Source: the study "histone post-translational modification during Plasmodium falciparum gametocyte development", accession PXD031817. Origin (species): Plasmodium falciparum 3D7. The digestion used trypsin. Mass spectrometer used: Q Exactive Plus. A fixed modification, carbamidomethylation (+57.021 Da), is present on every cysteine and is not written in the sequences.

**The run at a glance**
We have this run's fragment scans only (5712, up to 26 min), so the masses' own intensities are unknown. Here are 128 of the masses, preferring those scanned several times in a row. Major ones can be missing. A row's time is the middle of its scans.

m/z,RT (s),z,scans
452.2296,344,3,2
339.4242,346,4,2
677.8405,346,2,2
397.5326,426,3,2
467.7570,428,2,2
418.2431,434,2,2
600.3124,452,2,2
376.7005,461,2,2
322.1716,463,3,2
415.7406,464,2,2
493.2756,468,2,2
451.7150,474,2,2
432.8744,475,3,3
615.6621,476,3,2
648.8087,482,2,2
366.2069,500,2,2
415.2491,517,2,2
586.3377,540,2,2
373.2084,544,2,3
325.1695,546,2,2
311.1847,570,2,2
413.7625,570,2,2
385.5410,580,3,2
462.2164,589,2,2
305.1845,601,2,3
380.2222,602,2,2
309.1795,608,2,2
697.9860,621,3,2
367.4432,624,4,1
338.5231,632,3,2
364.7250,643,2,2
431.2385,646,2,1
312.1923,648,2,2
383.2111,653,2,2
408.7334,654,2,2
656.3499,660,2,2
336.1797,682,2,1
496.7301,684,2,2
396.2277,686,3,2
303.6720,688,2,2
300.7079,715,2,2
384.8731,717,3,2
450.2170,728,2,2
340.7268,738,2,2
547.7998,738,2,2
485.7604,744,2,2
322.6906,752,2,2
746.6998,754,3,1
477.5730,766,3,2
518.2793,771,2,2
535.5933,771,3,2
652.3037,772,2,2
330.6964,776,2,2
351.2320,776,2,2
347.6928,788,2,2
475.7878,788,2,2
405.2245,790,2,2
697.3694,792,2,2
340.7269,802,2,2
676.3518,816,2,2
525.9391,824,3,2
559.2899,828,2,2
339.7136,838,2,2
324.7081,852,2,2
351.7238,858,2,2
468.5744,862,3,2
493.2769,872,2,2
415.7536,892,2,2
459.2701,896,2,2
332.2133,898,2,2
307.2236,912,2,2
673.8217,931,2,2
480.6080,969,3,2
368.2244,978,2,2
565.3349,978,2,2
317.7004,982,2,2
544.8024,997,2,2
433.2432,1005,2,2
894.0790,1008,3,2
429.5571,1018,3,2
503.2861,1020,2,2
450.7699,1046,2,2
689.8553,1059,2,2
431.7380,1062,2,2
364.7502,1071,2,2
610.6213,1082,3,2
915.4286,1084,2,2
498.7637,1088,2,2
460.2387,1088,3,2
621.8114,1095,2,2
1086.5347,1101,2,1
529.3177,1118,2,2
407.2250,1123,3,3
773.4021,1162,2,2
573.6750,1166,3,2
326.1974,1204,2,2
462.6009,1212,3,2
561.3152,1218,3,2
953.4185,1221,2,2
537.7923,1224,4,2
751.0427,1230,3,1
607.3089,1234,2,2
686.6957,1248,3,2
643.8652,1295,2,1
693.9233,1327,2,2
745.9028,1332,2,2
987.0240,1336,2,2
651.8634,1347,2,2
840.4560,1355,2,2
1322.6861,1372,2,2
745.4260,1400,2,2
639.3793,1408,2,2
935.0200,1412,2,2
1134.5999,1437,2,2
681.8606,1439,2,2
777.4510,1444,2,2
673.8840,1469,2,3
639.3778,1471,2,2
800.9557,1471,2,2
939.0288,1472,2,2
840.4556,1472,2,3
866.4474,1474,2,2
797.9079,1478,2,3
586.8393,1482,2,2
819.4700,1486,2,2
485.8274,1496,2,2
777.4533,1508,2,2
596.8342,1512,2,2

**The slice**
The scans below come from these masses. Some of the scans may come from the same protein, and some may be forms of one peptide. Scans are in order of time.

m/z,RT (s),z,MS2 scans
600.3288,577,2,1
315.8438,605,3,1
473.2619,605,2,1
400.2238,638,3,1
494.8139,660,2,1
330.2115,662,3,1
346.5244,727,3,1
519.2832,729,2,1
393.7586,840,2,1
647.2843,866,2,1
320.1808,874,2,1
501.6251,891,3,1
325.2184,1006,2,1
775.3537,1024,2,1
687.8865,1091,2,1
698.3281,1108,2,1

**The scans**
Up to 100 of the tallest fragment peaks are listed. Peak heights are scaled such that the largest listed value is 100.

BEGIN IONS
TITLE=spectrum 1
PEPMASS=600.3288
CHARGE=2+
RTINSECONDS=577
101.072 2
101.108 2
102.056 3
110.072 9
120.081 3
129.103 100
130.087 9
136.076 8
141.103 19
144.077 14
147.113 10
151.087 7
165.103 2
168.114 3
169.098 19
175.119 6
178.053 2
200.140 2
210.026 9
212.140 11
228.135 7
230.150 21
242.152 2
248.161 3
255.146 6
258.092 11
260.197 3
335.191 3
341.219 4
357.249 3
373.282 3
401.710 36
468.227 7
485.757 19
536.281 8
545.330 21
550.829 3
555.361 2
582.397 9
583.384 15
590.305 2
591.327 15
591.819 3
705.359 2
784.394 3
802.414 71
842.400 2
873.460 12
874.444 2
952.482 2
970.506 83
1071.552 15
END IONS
Candidate peptides:
  KTPAPCPLSTK | secure
Annotated peaks:
mz,ion
101.11,a1
129.10,y1-18
130.09,y1-17
141.10,int(PA-28)
147.11,y1
169.10,int(PA)
212.14,b2-18
230.15,b2
248.16,y2
258.09,int(PC)
335.19,y3
401.71,y7^2
468.23,int(PCPL)
485.76,y9^2
536.28,y10^2
545.33,y5
591.33,parent-18^2
591.82,parent-17^2
705.36,y6
784.39,y7-18
802.41,y7
873.46,y8
970.51,y9
1071.55,y10

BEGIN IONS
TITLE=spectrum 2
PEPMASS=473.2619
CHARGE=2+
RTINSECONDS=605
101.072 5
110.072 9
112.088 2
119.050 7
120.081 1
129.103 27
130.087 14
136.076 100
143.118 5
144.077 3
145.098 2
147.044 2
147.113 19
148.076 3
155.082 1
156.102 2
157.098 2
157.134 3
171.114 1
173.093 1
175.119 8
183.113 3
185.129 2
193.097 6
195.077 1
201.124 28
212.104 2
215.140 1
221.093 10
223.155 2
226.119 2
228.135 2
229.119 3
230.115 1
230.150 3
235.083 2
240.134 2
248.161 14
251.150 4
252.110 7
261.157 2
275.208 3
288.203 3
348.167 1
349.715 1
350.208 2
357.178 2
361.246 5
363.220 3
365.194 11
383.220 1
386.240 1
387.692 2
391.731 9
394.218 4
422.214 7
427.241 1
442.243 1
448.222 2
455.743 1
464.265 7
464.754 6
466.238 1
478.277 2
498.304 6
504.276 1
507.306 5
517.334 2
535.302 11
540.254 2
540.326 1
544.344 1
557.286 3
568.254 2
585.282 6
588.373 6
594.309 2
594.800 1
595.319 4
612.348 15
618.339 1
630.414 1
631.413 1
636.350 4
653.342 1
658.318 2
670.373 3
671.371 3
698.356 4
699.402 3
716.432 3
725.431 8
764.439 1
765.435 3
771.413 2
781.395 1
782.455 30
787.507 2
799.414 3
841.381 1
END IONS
Candidate peptides:
  YGINHITK | secure
Annotated peaks:
mz,ion
110.07,imm(H)
129.10,y1-18
130.09,y1-17
136.08,imm(Y)
143.12,int(GI-28)
147.11,y1
171.11,int(GI)
193.10,a2
215.14,int(IT)
221.09,b2
223.16,int(HI-28)
228.14,int(IN)
230.15,y2-18
248.16,y2
251.15,int(HI)
252.11,int(NH)
361.25,y3
363.22,y6^2
365.19,int(INH)
383.22,y7-17^2
391.73,y7^2
422.21,int(GINH)
448.22,b4
464.75,parent-17^2
478.28,int(INHI)
498.30,y4
557.29,a5
568.25,b5-17
585.28,b5
595.32,y5-17
612.35,y5
725.43,y6
764.44,y7-18
765.44,y7-17
771.41,a7
781.40,b7-18
782.46,y7
799.41,b7

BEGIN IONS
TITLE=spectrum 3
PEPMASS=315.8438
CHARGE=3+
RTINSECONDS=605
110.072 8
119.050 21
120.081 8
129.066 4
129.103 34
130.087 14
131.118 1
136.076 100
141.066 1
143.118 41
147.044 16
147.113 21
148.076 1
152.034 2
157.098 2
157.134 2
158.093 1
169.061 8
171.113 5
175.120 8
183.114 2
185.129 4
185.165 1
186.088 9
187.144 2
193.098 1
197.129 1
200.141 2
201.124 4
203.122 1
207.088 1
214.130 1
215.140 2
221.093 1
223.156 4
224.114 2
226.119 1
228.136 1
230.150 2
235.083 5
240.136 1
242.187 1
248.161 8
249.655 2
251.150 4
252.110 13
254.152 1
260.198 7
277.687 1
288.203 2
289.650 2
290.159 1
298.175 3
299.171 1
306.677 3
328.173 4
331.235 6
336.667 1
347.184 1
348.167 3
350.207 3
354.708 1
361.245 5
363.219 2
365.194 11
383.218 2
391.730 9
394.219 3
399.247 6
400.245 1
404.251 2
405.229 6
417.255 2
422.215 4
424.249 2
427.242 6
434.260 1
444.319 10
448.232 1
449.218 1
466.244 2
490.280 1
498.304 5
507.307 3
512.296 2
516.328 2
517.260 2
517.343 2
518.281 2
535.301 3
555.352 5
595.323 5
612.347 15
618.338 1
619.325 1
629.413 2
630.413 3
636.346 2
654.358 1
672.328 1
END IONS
Same neutral mass as scan 2, at another charge and at about the same time. The peaks in common include scan 2's b2, y1, y2, y3, y4, y5, y6^2 and y7^2.
Candidate peptides:
  YGINHITK | secure
Annotated peaks:
mz,ion
110.07,imm(H)
129.10,y1-18
130.09,y1-17
136.08,imm(Y)
147.11,y1
193.10,a2
221.09,b2
230.15,y2-18
248.16,y2
249.66,y4^2
306.68,y5^2
354.71,y6-17^2
361.25,y3
363.22,y6^2
365.19,int(INH)
383.22,y7-17^2
391.73,y7^2
422.22,int(GINH)
466.24,int(NHIT)
498.30,y4
595.32,y5-17
612.35,y5

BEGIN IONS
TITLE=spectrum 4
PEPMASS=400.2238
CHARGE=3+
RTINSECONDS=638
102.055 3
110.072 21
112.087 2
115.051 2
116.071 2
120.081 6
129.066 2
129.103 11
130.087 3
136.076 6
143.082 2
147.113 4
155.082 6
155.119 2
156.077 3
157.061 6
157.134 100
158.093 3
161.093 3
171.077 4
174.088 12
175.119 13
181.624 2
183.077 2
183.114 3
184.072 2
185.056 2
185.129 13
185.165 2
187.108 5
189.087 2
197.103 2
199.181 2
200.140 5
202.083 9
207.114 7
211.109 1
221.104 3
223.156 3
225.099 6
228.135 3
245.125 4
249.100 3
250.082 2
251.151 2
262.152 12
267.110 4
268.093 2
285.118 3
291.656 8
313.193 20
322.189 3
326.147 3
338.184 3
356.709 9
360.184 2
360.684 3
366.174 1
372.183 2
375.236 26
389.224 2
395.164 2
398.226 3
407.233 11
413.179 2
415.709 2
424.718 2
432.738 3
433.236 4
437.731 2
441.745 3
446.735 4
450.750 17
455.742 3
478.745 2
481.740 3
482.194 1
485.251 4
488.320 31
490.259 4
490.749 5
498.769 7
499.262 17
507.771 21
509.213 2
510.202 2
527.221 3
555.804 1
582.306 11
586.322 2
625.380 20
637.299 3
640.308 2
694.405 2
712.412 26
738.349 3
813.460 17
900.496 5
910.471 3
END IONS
Candidate peptides:
  AINSTSHIISR | secure
Annotated peaks:
mz,ion
110.07,imm(H)
112.09,imm(R-17)
157.13,a2
158.09,y1-17
161.09,int(ST-28)
171.08,int(ST-18)
174.09,int(NS-28)
175.12,y1
184.07,int(NS-18)
185.13,b2
189.09,int(ST)
197.10,int(SH-28)
200.14,int(IN-28)
202.08,int(NS)
223.16,int(HI-28)
225.10,int(SH)
228.14,int(IN)
245.13,y2-17
251.15,int(HI)
262.15,y2
313.19,y5^2
326.15,int(TSH)
338.18,int(SHI)
356.71,y6^2
375.24,y3
398.23,y7-18^2
407.23,y7^2
413.18,int(STSH)
441.75,y8-18^2
450.75,y8^2
488.32,y4
498.77,y9-18^2
499.26,y9-17^2
507.77,y9^2
555.80,y10-17^2
625.38,y5
694.41,y6-18
712.41,y6
813.46,y7
900.50,y8

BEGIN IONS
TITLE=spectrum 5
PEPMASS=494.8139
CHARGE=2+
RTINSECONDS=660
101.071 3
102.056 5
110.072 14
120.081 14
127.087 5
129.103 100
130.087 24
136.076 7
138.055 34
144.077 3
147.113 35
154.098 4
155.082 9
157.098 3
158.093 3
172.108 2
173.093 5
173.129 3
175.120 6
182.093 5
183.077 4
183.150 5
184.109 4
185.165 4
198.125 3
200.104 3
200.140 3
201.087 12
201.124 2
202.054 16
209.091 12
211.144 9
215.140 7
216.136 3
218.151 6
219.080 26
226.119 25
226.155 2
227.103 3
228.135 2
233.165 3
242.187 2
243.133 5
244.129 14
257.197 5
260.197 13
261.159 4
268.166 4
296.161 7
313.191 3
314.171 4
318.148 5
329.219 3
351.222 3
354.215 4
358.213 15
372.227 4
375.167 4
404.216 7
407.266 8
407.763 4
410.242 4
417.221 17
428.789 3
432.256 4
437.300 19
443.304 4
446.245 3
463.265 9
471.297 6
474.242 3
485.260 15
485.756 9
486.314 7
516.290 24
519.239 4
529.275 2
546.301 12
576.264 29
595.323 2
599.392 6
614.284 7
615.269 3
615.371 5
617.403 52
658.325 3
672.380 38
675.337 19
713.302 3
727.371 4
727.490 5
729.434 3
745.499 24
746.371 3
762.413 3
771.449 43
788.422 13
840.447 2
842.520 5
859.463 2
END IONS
Candidate peptides:
  DKKPLFLK | secure
Annotated peaks:
mz,ion
120.08,imm(F)
129.10,y1-18
130.09,y1-17
147.11,y1
216.14,a2
226.12,b2-18
227.10,b2-17
242.19,y2-18
244.13,b2
260.20,y2
354.22,b3-18
358.21,int(PLF)
372.23,b3
407.27,y3
428.79,y7-17^2
437.30,y7^2
471.30,int(PLFL)
617.40,y5
729.43,b6
745.50,y6
842.52,b7

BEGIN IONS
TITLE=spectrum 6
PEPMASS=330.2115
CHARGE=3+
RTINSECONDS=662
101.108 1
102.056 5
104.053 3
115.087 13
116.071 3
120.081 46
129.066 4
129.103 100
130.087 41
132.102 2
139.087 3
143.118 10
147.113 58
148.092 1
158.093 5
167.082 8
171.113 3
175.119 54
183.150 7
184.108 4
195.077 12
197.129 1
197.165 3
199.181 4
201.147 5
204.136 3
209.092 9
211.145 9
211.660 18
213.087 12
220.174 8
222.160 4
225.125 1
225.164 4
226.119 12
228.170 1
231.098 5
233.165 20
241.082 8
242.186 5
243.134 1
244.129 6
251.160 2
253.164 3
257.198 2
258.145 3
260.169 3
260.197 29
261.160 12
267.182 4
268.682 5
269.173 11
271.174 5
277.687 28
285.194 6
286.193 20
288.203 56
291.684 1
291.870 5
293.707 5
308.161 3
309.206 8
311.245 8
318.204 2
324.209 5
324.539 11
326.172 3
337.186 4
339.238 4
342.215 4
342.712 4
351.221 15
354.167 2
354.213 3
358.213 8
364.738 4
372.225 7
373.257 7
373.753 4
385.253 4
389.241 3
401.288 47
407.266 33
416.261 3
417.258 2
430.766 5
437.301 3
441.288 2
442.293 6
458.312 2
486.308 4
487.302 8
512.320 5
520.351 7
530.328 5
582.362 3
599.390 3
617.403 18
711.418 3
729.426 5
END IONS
Same neutral mass as scan 5, in a different charge state and at about the same time. Shared peaks include that scan's b2, b3, b6, y1, y2, y3, y5 and y7^2.
Candidate peptides:
  DKKPLFLK | secure
Annotated peaks:
mz,ion
101.11,imm(K)
120.08,imm(F)
129.10,y1-18
130.09,y1-17
147.11,y1
204.14,y3^2
226.12,b2-18
242.19,y2-18
244.13,b2
260.20,y2
291.68,b5^2
291.87,y7^3
309.21,y5^2
324.21,parent-18^3
324.54,parent-17^3
339.24,int(KPL)
354.21,b3-18
358.21,int(PLF)
364.74,y6-17^2
372.23,b3
373.26,y6^2
407.27,y3
437.30,y7^2
486.31,int(KPLF)
520.35,y4
582.36,b5
617.40,y5
711.42,b6-18
729.43,b6

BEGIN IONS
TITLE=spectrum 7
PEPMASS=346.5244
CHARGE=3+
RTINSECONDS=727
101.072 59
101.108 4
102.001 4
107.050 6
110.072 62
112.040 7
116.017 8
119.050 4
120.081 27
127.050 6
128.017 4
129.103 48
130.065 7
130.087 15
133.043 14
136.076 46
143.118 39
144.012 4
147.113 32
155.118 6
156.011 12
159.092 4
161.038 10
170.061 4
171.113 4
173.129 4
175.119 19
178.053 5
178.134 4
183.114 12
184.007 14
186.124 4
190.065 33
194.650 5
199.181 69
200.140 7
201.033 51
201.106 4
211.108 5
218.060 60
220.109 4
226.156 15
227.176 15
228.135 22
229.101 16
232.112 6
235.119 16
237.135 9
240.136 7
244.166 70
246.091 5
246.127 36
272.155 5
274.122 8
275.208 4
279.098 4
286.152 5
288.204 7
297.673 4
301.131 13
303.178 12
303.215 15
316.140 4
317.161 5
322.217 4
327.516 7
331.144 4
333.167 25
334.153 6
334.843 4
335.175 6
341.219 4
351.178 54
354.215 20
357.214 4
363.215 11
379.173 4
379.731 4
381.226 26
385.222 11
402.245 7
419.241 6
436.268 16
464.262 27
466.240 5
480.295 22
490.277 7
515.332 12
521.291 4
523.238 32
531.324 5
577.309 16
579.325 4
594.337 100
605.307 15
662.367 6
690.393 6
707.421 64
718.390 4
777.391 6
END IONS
Candidate peptides:
  GCILNVHPK | secure
Annotated peaks:
mz,ion
101.11,imm(K)
110.07,imm(H)
129.10,y1-18
130.09,y1-17
133.04,imm(C(cam))
147.11,y1
190.07,a2
218.06,b2
226.16,y2-18
244.17,y2
297.67,y5^2
327.52,y8^3
331.14,b3
341.22,int(ILN)
351.18,int(NVH)
354.22,y6^2
363.22,y3-18
381.23,y3
402.25,y7-17^2
464.26,int(LNVH)
480.30,y4
577.31,y5-17
594.34,y5
690.39,y6-17
707.42,y6

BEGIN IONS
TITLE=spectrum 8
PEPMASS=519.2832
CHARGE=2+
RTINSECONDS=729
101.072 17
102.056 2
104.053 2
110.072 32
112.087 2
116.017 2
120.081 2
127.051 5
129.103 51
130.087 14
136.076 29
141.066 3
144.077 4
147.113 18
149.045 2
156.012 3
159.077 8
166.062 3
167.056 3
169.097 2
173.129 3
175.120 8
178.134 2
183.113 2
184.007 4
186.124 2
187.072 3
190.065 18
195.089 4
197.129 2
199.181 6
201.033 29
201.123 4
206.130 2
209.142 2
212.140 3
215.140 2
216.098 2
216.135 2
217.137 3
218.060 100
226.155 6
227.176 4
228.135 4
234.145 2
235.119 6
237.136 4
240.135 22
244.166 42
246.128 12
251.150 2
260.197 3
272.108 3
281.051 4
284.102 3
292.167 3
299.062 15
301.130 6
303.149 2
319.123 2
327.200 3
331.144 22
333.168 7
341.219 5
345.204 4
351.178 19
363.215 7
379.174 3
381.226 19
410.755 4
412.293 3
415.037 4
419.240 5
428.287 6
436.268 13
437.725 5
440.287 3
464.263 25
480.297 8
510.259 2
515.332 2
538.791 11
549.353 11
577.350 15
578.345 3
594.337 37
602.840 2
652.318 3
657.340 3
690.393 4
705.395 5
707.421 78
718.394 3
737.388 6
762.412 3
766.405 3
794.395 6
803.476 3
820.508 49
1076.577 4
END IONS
Same neutral mass as scan 7, in a different charge state and at about the same time. Recurring here: that scan's b2, b3, y1, y2, y3, y4, y5 and y6.
Candidate peptides:
  GCILNVHPK | secure
Annotated peaks:
mz,ion
110.07,imm(H)
129.10,y1-18
130.09,y1-17
147.11,y1
190.07,a2
199.18,int(IL-28)
209.14,int(VH-28)
218.06,b2
226.16,y2-18
227.18,int(IL)
228.14,int(LN)
235.12,int(HP)
237.14,int(VH)
244.17,y2
303.15,a3
331.14,b3
341.22,int(ILN)
351.18,int(NVH)
363.22,y3-18
381.23,y3
410.76,y7^2
440.29,int(ILNV)
464.26,int(LNVH)
480.30,y4
594.34,y5
657.34,b6
690.39,y6-17
707.42,y6
766.41,a7
794.40,b7
803.48,y7-17
820.51,y7

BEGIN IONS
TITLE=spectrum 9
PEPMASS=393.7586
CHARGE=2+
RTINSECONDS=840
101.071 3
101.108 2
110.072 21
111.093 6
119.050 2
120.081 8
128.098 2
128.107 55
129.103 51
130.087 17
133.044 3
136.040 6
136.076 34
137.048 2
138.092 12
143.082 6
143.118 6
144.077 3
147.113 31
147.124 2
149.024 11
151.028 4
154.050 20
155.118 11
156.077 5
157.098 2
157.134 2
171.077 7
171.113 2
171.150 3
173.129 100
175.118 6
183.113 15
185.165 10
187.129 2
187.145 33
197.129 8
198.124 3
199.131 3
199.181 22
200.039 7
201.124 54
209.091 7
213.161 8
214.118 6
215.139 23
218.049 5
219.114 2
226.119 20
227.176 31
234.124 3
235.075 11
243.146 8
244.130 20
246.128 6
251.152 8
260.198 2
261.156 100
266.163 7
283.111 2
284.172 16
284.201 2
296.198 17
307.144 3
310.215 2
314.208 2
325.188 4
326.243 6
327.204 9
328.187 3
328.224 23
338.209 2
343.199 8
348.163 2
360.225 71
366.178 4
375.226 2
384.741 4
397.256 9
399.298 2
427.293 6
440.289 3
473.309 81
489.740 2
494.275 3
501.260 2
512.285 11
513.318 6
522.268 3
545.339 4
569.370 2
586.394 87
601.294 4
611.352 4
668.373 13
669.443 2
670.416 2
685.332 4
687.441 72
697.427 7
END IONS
Candidate peptides:
  VTILVNK | secure
Annotated peaks:
mz,ion
101.11,imm(K)
129.10,y1-18
130.09,y1-17
147.11,y1
173.13,a2
183.11,b2-18
185.17,int(LV-28)
187.15,int(TI-28)
197.13,int(TI-18)
199.18,int(IL-28)
201.12,b2
213.16,int(LV)
214.12,int(VN)
215.14,int(TI)
227.18,int(IL)
243.15,y2-18
244.13,y2-17
261.16,y2
296.20,b3-18
310.22,int(TIL-18)
314.21,b3
326.24,int(ILV)
327.20,int(LVN)
328.22,int(TIL)
343.20,y3-17
360.23,y3
399.30,a4
427.29,b4
440.29,int(ILVN)
473.31,y4
569.37,y5-17
586.39,y5
670.42,y6-17
687.44,y6

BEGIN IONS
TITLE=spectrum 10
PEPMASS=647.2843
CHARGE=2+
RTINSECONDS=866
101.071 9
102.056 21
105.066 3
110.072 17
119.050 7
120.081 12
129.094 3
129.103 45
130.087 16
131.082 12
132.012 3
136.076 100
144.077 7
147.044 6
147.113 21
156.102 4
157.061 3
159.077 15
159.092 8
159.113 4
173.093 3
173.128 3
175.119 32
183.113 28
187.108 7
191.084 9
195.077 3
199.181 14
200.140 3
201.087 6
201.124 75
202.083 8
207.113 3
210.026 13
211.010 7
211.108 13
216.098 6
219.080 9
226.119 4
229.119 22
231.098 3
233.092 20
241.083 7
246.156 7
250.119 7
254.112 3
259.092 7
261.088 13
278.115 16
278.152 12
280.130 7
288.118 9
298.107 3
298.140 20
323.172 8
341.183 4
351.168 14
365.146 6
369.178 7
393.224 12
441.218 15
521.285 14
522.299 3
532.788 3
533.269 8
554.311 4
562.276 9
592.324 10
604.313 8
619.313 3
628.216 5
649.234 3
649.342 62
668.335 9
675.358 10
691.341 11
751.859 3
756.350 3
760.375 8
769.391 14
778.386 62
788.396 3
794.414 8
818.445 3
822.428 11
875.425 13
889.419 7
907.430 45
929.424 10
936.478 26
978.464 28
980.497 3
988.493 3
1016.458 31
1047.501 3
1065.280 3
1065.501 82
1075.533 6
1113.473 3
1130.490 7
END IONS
Candidate peptides:
  YNSCTNIYMK | secure
Annotated peaks:
mz,ion
129.10,y1-18
130.09,y1-17
136.08,imm(Y)
147.11,y1
250.12,a2
261.09,b2-17
278.12,b2
278.15,y2
365.15,b3
441.22,y3
554.31,y4
668.34,y5
769.39,y6
929.42,y7
1016.46,y8
1113.47,y9-17
1130.49,y9

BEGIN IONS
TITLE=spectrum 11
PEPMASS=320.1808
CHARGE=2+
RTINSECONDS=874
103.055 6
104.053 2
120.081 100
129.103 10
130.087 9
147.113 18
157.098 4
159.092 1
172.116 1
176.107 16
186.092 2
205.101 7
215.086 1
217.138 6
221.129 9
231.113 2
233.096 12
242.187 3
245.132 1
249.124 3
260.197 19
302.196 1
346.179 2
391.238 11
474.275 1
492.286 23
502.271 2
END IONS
Candidate peptides: no peptide assigned

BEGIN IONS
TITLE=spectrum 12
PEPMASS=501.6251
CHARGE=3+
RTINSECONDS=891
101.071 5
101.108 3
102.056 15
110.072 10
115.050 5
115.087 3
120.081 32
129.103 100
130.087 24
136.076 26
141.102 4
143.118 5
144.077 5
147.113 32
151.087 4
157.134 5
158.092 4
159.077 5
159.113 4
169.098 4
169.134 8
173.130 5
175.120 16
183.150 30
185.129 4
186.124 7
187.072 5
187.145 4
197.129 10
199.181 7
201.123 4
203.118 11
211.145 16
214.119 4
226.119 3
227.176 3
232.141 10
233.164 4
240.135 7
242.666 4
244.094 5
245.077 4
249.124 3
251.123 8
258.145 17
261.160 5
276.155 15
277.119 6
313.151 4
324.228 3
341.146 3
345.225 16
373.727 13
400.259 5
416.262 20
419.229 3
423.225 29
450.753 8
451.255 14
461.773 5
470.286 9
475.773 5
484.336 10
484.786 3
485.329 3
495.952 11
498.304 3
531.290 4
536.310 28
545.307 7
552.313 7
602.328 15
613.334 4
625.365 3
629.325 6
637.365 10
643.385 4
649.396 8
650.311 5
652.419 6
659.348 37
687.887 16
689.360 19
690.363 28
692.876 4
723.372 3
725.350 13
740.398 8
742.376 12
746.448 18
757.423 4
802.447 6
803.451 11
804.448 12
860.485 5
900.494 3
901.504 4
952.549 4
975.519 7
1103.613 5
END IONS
Candidate peptides:
  KTGIKDNPLIFEK | secure
Annotated peaks:
mz,ion
101.11,a1
102.06,imm(E)
120.08,imm(F)
129.10,y1-18
130.09,y1-17
147.11,y1
258.15,y2-18
276.16,y2
324.23,int(PLI)
373.73,y6^2
400.26,b4
419.23,b8-17^2
423.23,y3
475.77,b9-17^2
495.95,parent-17^3
536.31,y4
552.31,y9^2
625.37,b6-18
637.37,y11^2
643.39,b6
649.40,y5
687.89,y12^2
740.40,b7-17
746.45,y6
757.42,b7
860.49,y7
975.52,y8
1103.61,y9

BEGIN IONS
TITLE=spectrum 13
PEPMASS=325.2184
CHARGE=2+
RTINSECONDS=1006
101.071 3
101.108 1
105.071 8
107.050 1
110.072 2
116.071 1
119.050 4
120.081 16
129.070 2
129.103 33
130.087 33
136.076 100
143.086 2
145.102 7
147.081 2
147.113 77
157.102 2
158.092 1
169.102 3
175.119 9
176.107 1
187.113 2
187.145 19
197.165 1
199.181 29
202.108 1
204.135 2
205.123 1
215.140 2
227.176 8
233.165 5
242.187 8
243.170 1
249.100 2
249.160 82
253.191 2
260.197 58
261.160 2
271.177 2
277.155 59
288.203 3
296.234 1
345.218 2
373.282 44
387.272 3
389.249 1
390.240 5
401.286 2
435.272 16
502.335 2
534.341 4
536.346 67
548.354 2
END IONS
Candidate peptides: no reliable match

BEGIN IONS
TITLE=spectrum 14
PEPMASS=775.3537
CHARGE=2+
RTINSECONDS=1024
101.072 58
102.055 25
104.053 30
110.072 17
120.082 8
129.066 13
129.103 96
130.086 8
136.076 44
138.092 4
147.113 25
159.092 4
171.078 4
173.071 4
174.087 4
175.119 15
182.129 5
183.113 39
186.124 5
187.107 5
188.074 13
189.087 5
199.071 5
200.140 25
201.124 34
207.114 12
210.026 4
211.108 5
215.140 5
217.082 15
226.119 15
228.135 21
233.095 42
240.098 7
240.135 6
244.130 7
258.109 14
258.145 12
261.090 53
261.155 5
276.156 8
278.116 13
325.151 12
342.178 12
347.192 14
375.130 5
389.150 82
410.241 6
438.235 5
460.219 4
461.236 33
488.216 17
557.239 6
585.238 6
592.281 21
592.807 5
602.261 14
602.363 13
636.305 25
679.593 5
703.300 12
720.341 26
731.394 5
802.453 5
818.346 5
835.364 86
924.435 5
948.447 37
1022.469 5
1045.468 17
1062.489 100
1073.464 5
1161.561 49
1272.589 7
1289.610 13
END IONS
Candidate peptides:
  MEQVNIDQMNAEK | secure
Annotated peaks:
mz,ion
101.07,imm(Q)
102.06,imm(E)
104.05,imm(M)
129.10,y1-18
130.09,y1-17
147.11,y1
200.14,int(QV-28)
228.14,int(QV)
233.10,a2
240.10,int(EQ-18)
258.11,int(EQ)
258.15,y2-18
261.09,b2
276.16,y2
342.18,int(QVN)
347.19,y3
389.15,b3
461.24,y4
488.22,b4
585.24,b5-17
592.28,y5
602.26,b5
636.31,y11-18^2
720.34,y6
835.36,y7
948.45,y8
1045.47,y9-17
1062.49,y9
1161.56,y10
1272.59,y11-17
1289.61,y11

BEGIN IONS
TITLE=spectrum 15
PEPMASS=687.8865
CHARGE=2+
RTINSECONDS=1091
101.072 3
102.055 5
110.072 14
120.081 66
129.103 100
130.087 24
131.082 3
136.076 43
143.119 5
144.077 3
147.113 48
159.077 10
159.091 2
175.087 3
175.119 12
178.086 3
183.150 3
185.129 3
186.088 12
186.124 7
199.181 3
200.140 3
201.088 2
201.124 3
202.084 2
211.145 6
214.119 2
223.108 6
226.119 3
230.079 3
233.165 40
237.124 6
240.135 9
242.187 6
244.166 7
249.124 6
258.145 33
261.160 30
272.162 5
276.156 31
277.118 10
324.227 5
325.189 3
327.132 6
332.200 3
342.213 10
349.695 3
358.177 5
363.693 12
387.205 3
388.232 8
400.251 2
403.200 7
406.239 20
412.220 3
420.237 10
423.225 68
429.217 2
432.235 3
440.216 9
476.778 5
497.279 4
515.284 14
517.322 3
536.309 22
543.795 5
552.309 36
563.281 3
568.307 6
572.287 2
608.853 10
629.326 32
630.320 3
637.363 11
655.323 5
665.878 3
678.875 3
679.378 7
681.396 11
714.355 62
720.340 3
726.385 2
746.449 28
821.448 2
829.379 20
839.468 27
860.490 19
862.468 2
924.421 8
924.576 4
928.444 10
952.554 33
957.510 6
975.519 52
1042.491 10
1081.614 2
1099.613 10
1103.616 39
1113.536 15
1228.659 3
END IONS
Against scan 12, this peptide measures about 128.10 Da lighter. Recurring here: that scan's y3, y4, y6, y7, y8, y9, y9^2 and y11^2. Shifted by that mass: scan 12's b4 to 272.16 (b3 here), b6 to 515.28 (b5 here), b7 to 629.33 (b6 here).
Candidate peptides:
  TGIKDNPLIFEK | secure
Annotated peaks:
mz,ion
102.06,imm(E)
120.08,imm(F)
129.10,y1-18
130.09,y1-17
131.08,a2
147.11,y1
159.08,b2
183.15,int(PL-28)
202.08,int(DN-28)
211.15,int(PL)
230.08,int(DN)
233.17,int(IF-28)
242.19,int(IK)
244.17,a3
249.12,int(FE-28)
258.15,y2-18
261.16,int(IF)
272.16,b3
276.16,y2
277.12,int(FE)
324.23,int(PLI)
325.19,int(NPL)
327.13,int(DNP)
363.69,b7^2
420.24,b8^2
423.23,y3
440.22,int(DNPL)
476.78,b9^2
497.28,b5-18
515.28,b5
536.31,y4
543.80,y9-17^2
552.31,y9^2
608.85,y10^2
629.33,b6
637.36,y11^2
678.88,parent-18^2
679.38,parent-17^2
726.39,b7
746.45,y6
821.45,b8-18
839.47,b8
860.49,y7
952.55,b9
957.51,y8-18
975.52,y8
1081.61,b10-18
1099.61,b10
1103.62,y9
1228.66,b11

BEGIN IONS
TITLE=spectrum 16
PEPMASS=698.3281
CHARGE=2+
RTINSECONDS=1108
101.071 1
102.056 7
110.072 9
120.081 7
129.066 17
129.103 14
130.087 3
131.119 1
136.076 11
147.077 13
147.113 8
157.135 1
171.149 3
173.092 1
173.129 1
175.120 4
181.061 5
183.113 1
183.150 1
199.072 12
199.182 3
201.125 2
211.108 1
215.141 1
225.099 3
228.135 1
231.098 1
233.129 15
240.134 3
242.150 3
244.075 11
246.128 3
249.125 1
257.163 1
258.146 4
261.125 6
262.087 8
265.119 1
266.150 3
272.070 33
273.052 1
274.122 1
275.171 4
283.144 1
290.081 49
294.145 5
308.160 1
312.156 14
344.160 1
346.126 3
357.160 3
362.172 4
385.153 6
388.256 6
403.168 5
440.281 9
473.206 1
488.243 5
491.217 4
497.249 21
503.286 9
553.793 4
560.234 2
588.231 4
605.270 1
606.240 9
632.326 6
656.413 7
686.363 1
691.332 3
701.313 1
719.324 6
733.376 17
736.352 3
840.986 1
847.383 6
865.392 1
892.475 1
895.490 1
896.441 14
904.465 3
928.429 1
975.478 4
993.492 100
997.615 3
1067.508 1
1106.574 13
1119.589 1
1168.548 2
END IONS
Candidate peptides:
  ECLPYTEDLQK | secure
Annotated peaks:
mz,ion
101.07,imm(Q)
102.06,a1
129.10,y1-18
130.09,y1-17
136.08,imm(Y)
147.11,y1
231.10,int(TE)
233.13,int(PY-28)
242.15,int(LQ)
246.13,int(CL-28)
257.16,y2-18
258.15,y2-17
261.13,int(PY)
262.09,a2
265.12,int(YT)
272.07,b2-18
274.12,int(CL)
275.17,y2
290.08,b2
344.16,int(PYT-18)
346.13,int(TED)
362.17,int(PYT)
385.15,b3-18
388.26,y3
403.17,b3
488.24,y8-18^2
491.22,int(PYTE)
497.25,y8^2
503.29,y4
553.79,y9^2
606.24,int(PYTED)
632.33,y5
719.32,int(PYTEDL)
733.38,y6
896.44,y7
975.48,y8-18
993.49,y8
1106.57,y9

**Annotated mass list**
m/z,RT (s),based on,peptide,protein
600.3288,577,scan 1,KTPAPCPLSTK,60S ribosomal protein L7a (Q8ILL2)
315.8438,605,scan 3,YGINHITK,60S ribosomal protein L7a (Q8ILL2)
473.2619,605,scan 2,YGINHITK,60S ribosomal protein L7a (Q8ILL2)
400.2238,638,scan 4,AINSTSHIISR,IMS import disulfide relay-system CHCH-CHCH-like Cx9C domain-containing protein (Q8IKF9)
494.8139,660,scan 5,DKKPLFLK,60S ribosomal protein L7a (Q8ILL2)
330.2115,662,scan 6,DKKPLFLK,60S ribosomal protein L7a (Q8ILL2)
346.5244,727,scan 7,GCILNVHPK,"40S ribosomal protein S29, putative (C0H4K8)"
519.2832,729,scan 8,GCILNVHPK,"40S ribosomal protein S29, putative (C0H4K8)"
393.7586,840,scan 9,VTILVNK,"Polyadenylate-binding protein 2, putative (Q8I2R8)"
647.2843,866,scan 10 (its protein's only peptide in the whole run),YNSCTNIYMK,M1AAP (rests on one peptide)
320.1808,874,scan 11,not assigned,-
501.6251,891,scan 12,KTGIKDNPLIFEK,60S ribosomal protein L7a (Q8ILL2)
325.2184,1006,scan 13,not assigned,-
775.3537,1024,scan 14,MEQVNIDQMNAEK,"Polyadenylate-binding protein 2, putative (Q8I2R8)"
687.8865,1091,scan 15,TGIKDNPLIFEK,60S ribosomal protein L7a (Q8ILL2)
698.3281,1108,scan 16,ECLPYTEDLQK,IMS import disulfide relay-system CHCH-CHCH-like Cx9C domain-containing protein (Q8IKF9)

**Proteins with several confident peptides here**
- Scans 1, 2, 3, 5, 6, 12 and 15: 5 peptides of 60S ribosomal protein L7a (PF3D7_1424400, Q8ILL2). These scans cover residues 14-24, 36-48 and 143-158 of its 283 residues.
- Scans 4 and 16: 2 peptides of IMS import disulfide relay-system CHCH-CHCH-like Cx9C domain-containing protein (PF3D7_1467800, Q8IKF9). These scans cover residues 37-58 of its 90 residues.
- Scans 9 and 14: 2 peptides of Polyadenylate-binding protein 2, putative (PF3D7_0923900, Q8I2R8). These scans cover residues 1-13 and 100-106 of its 202 residues.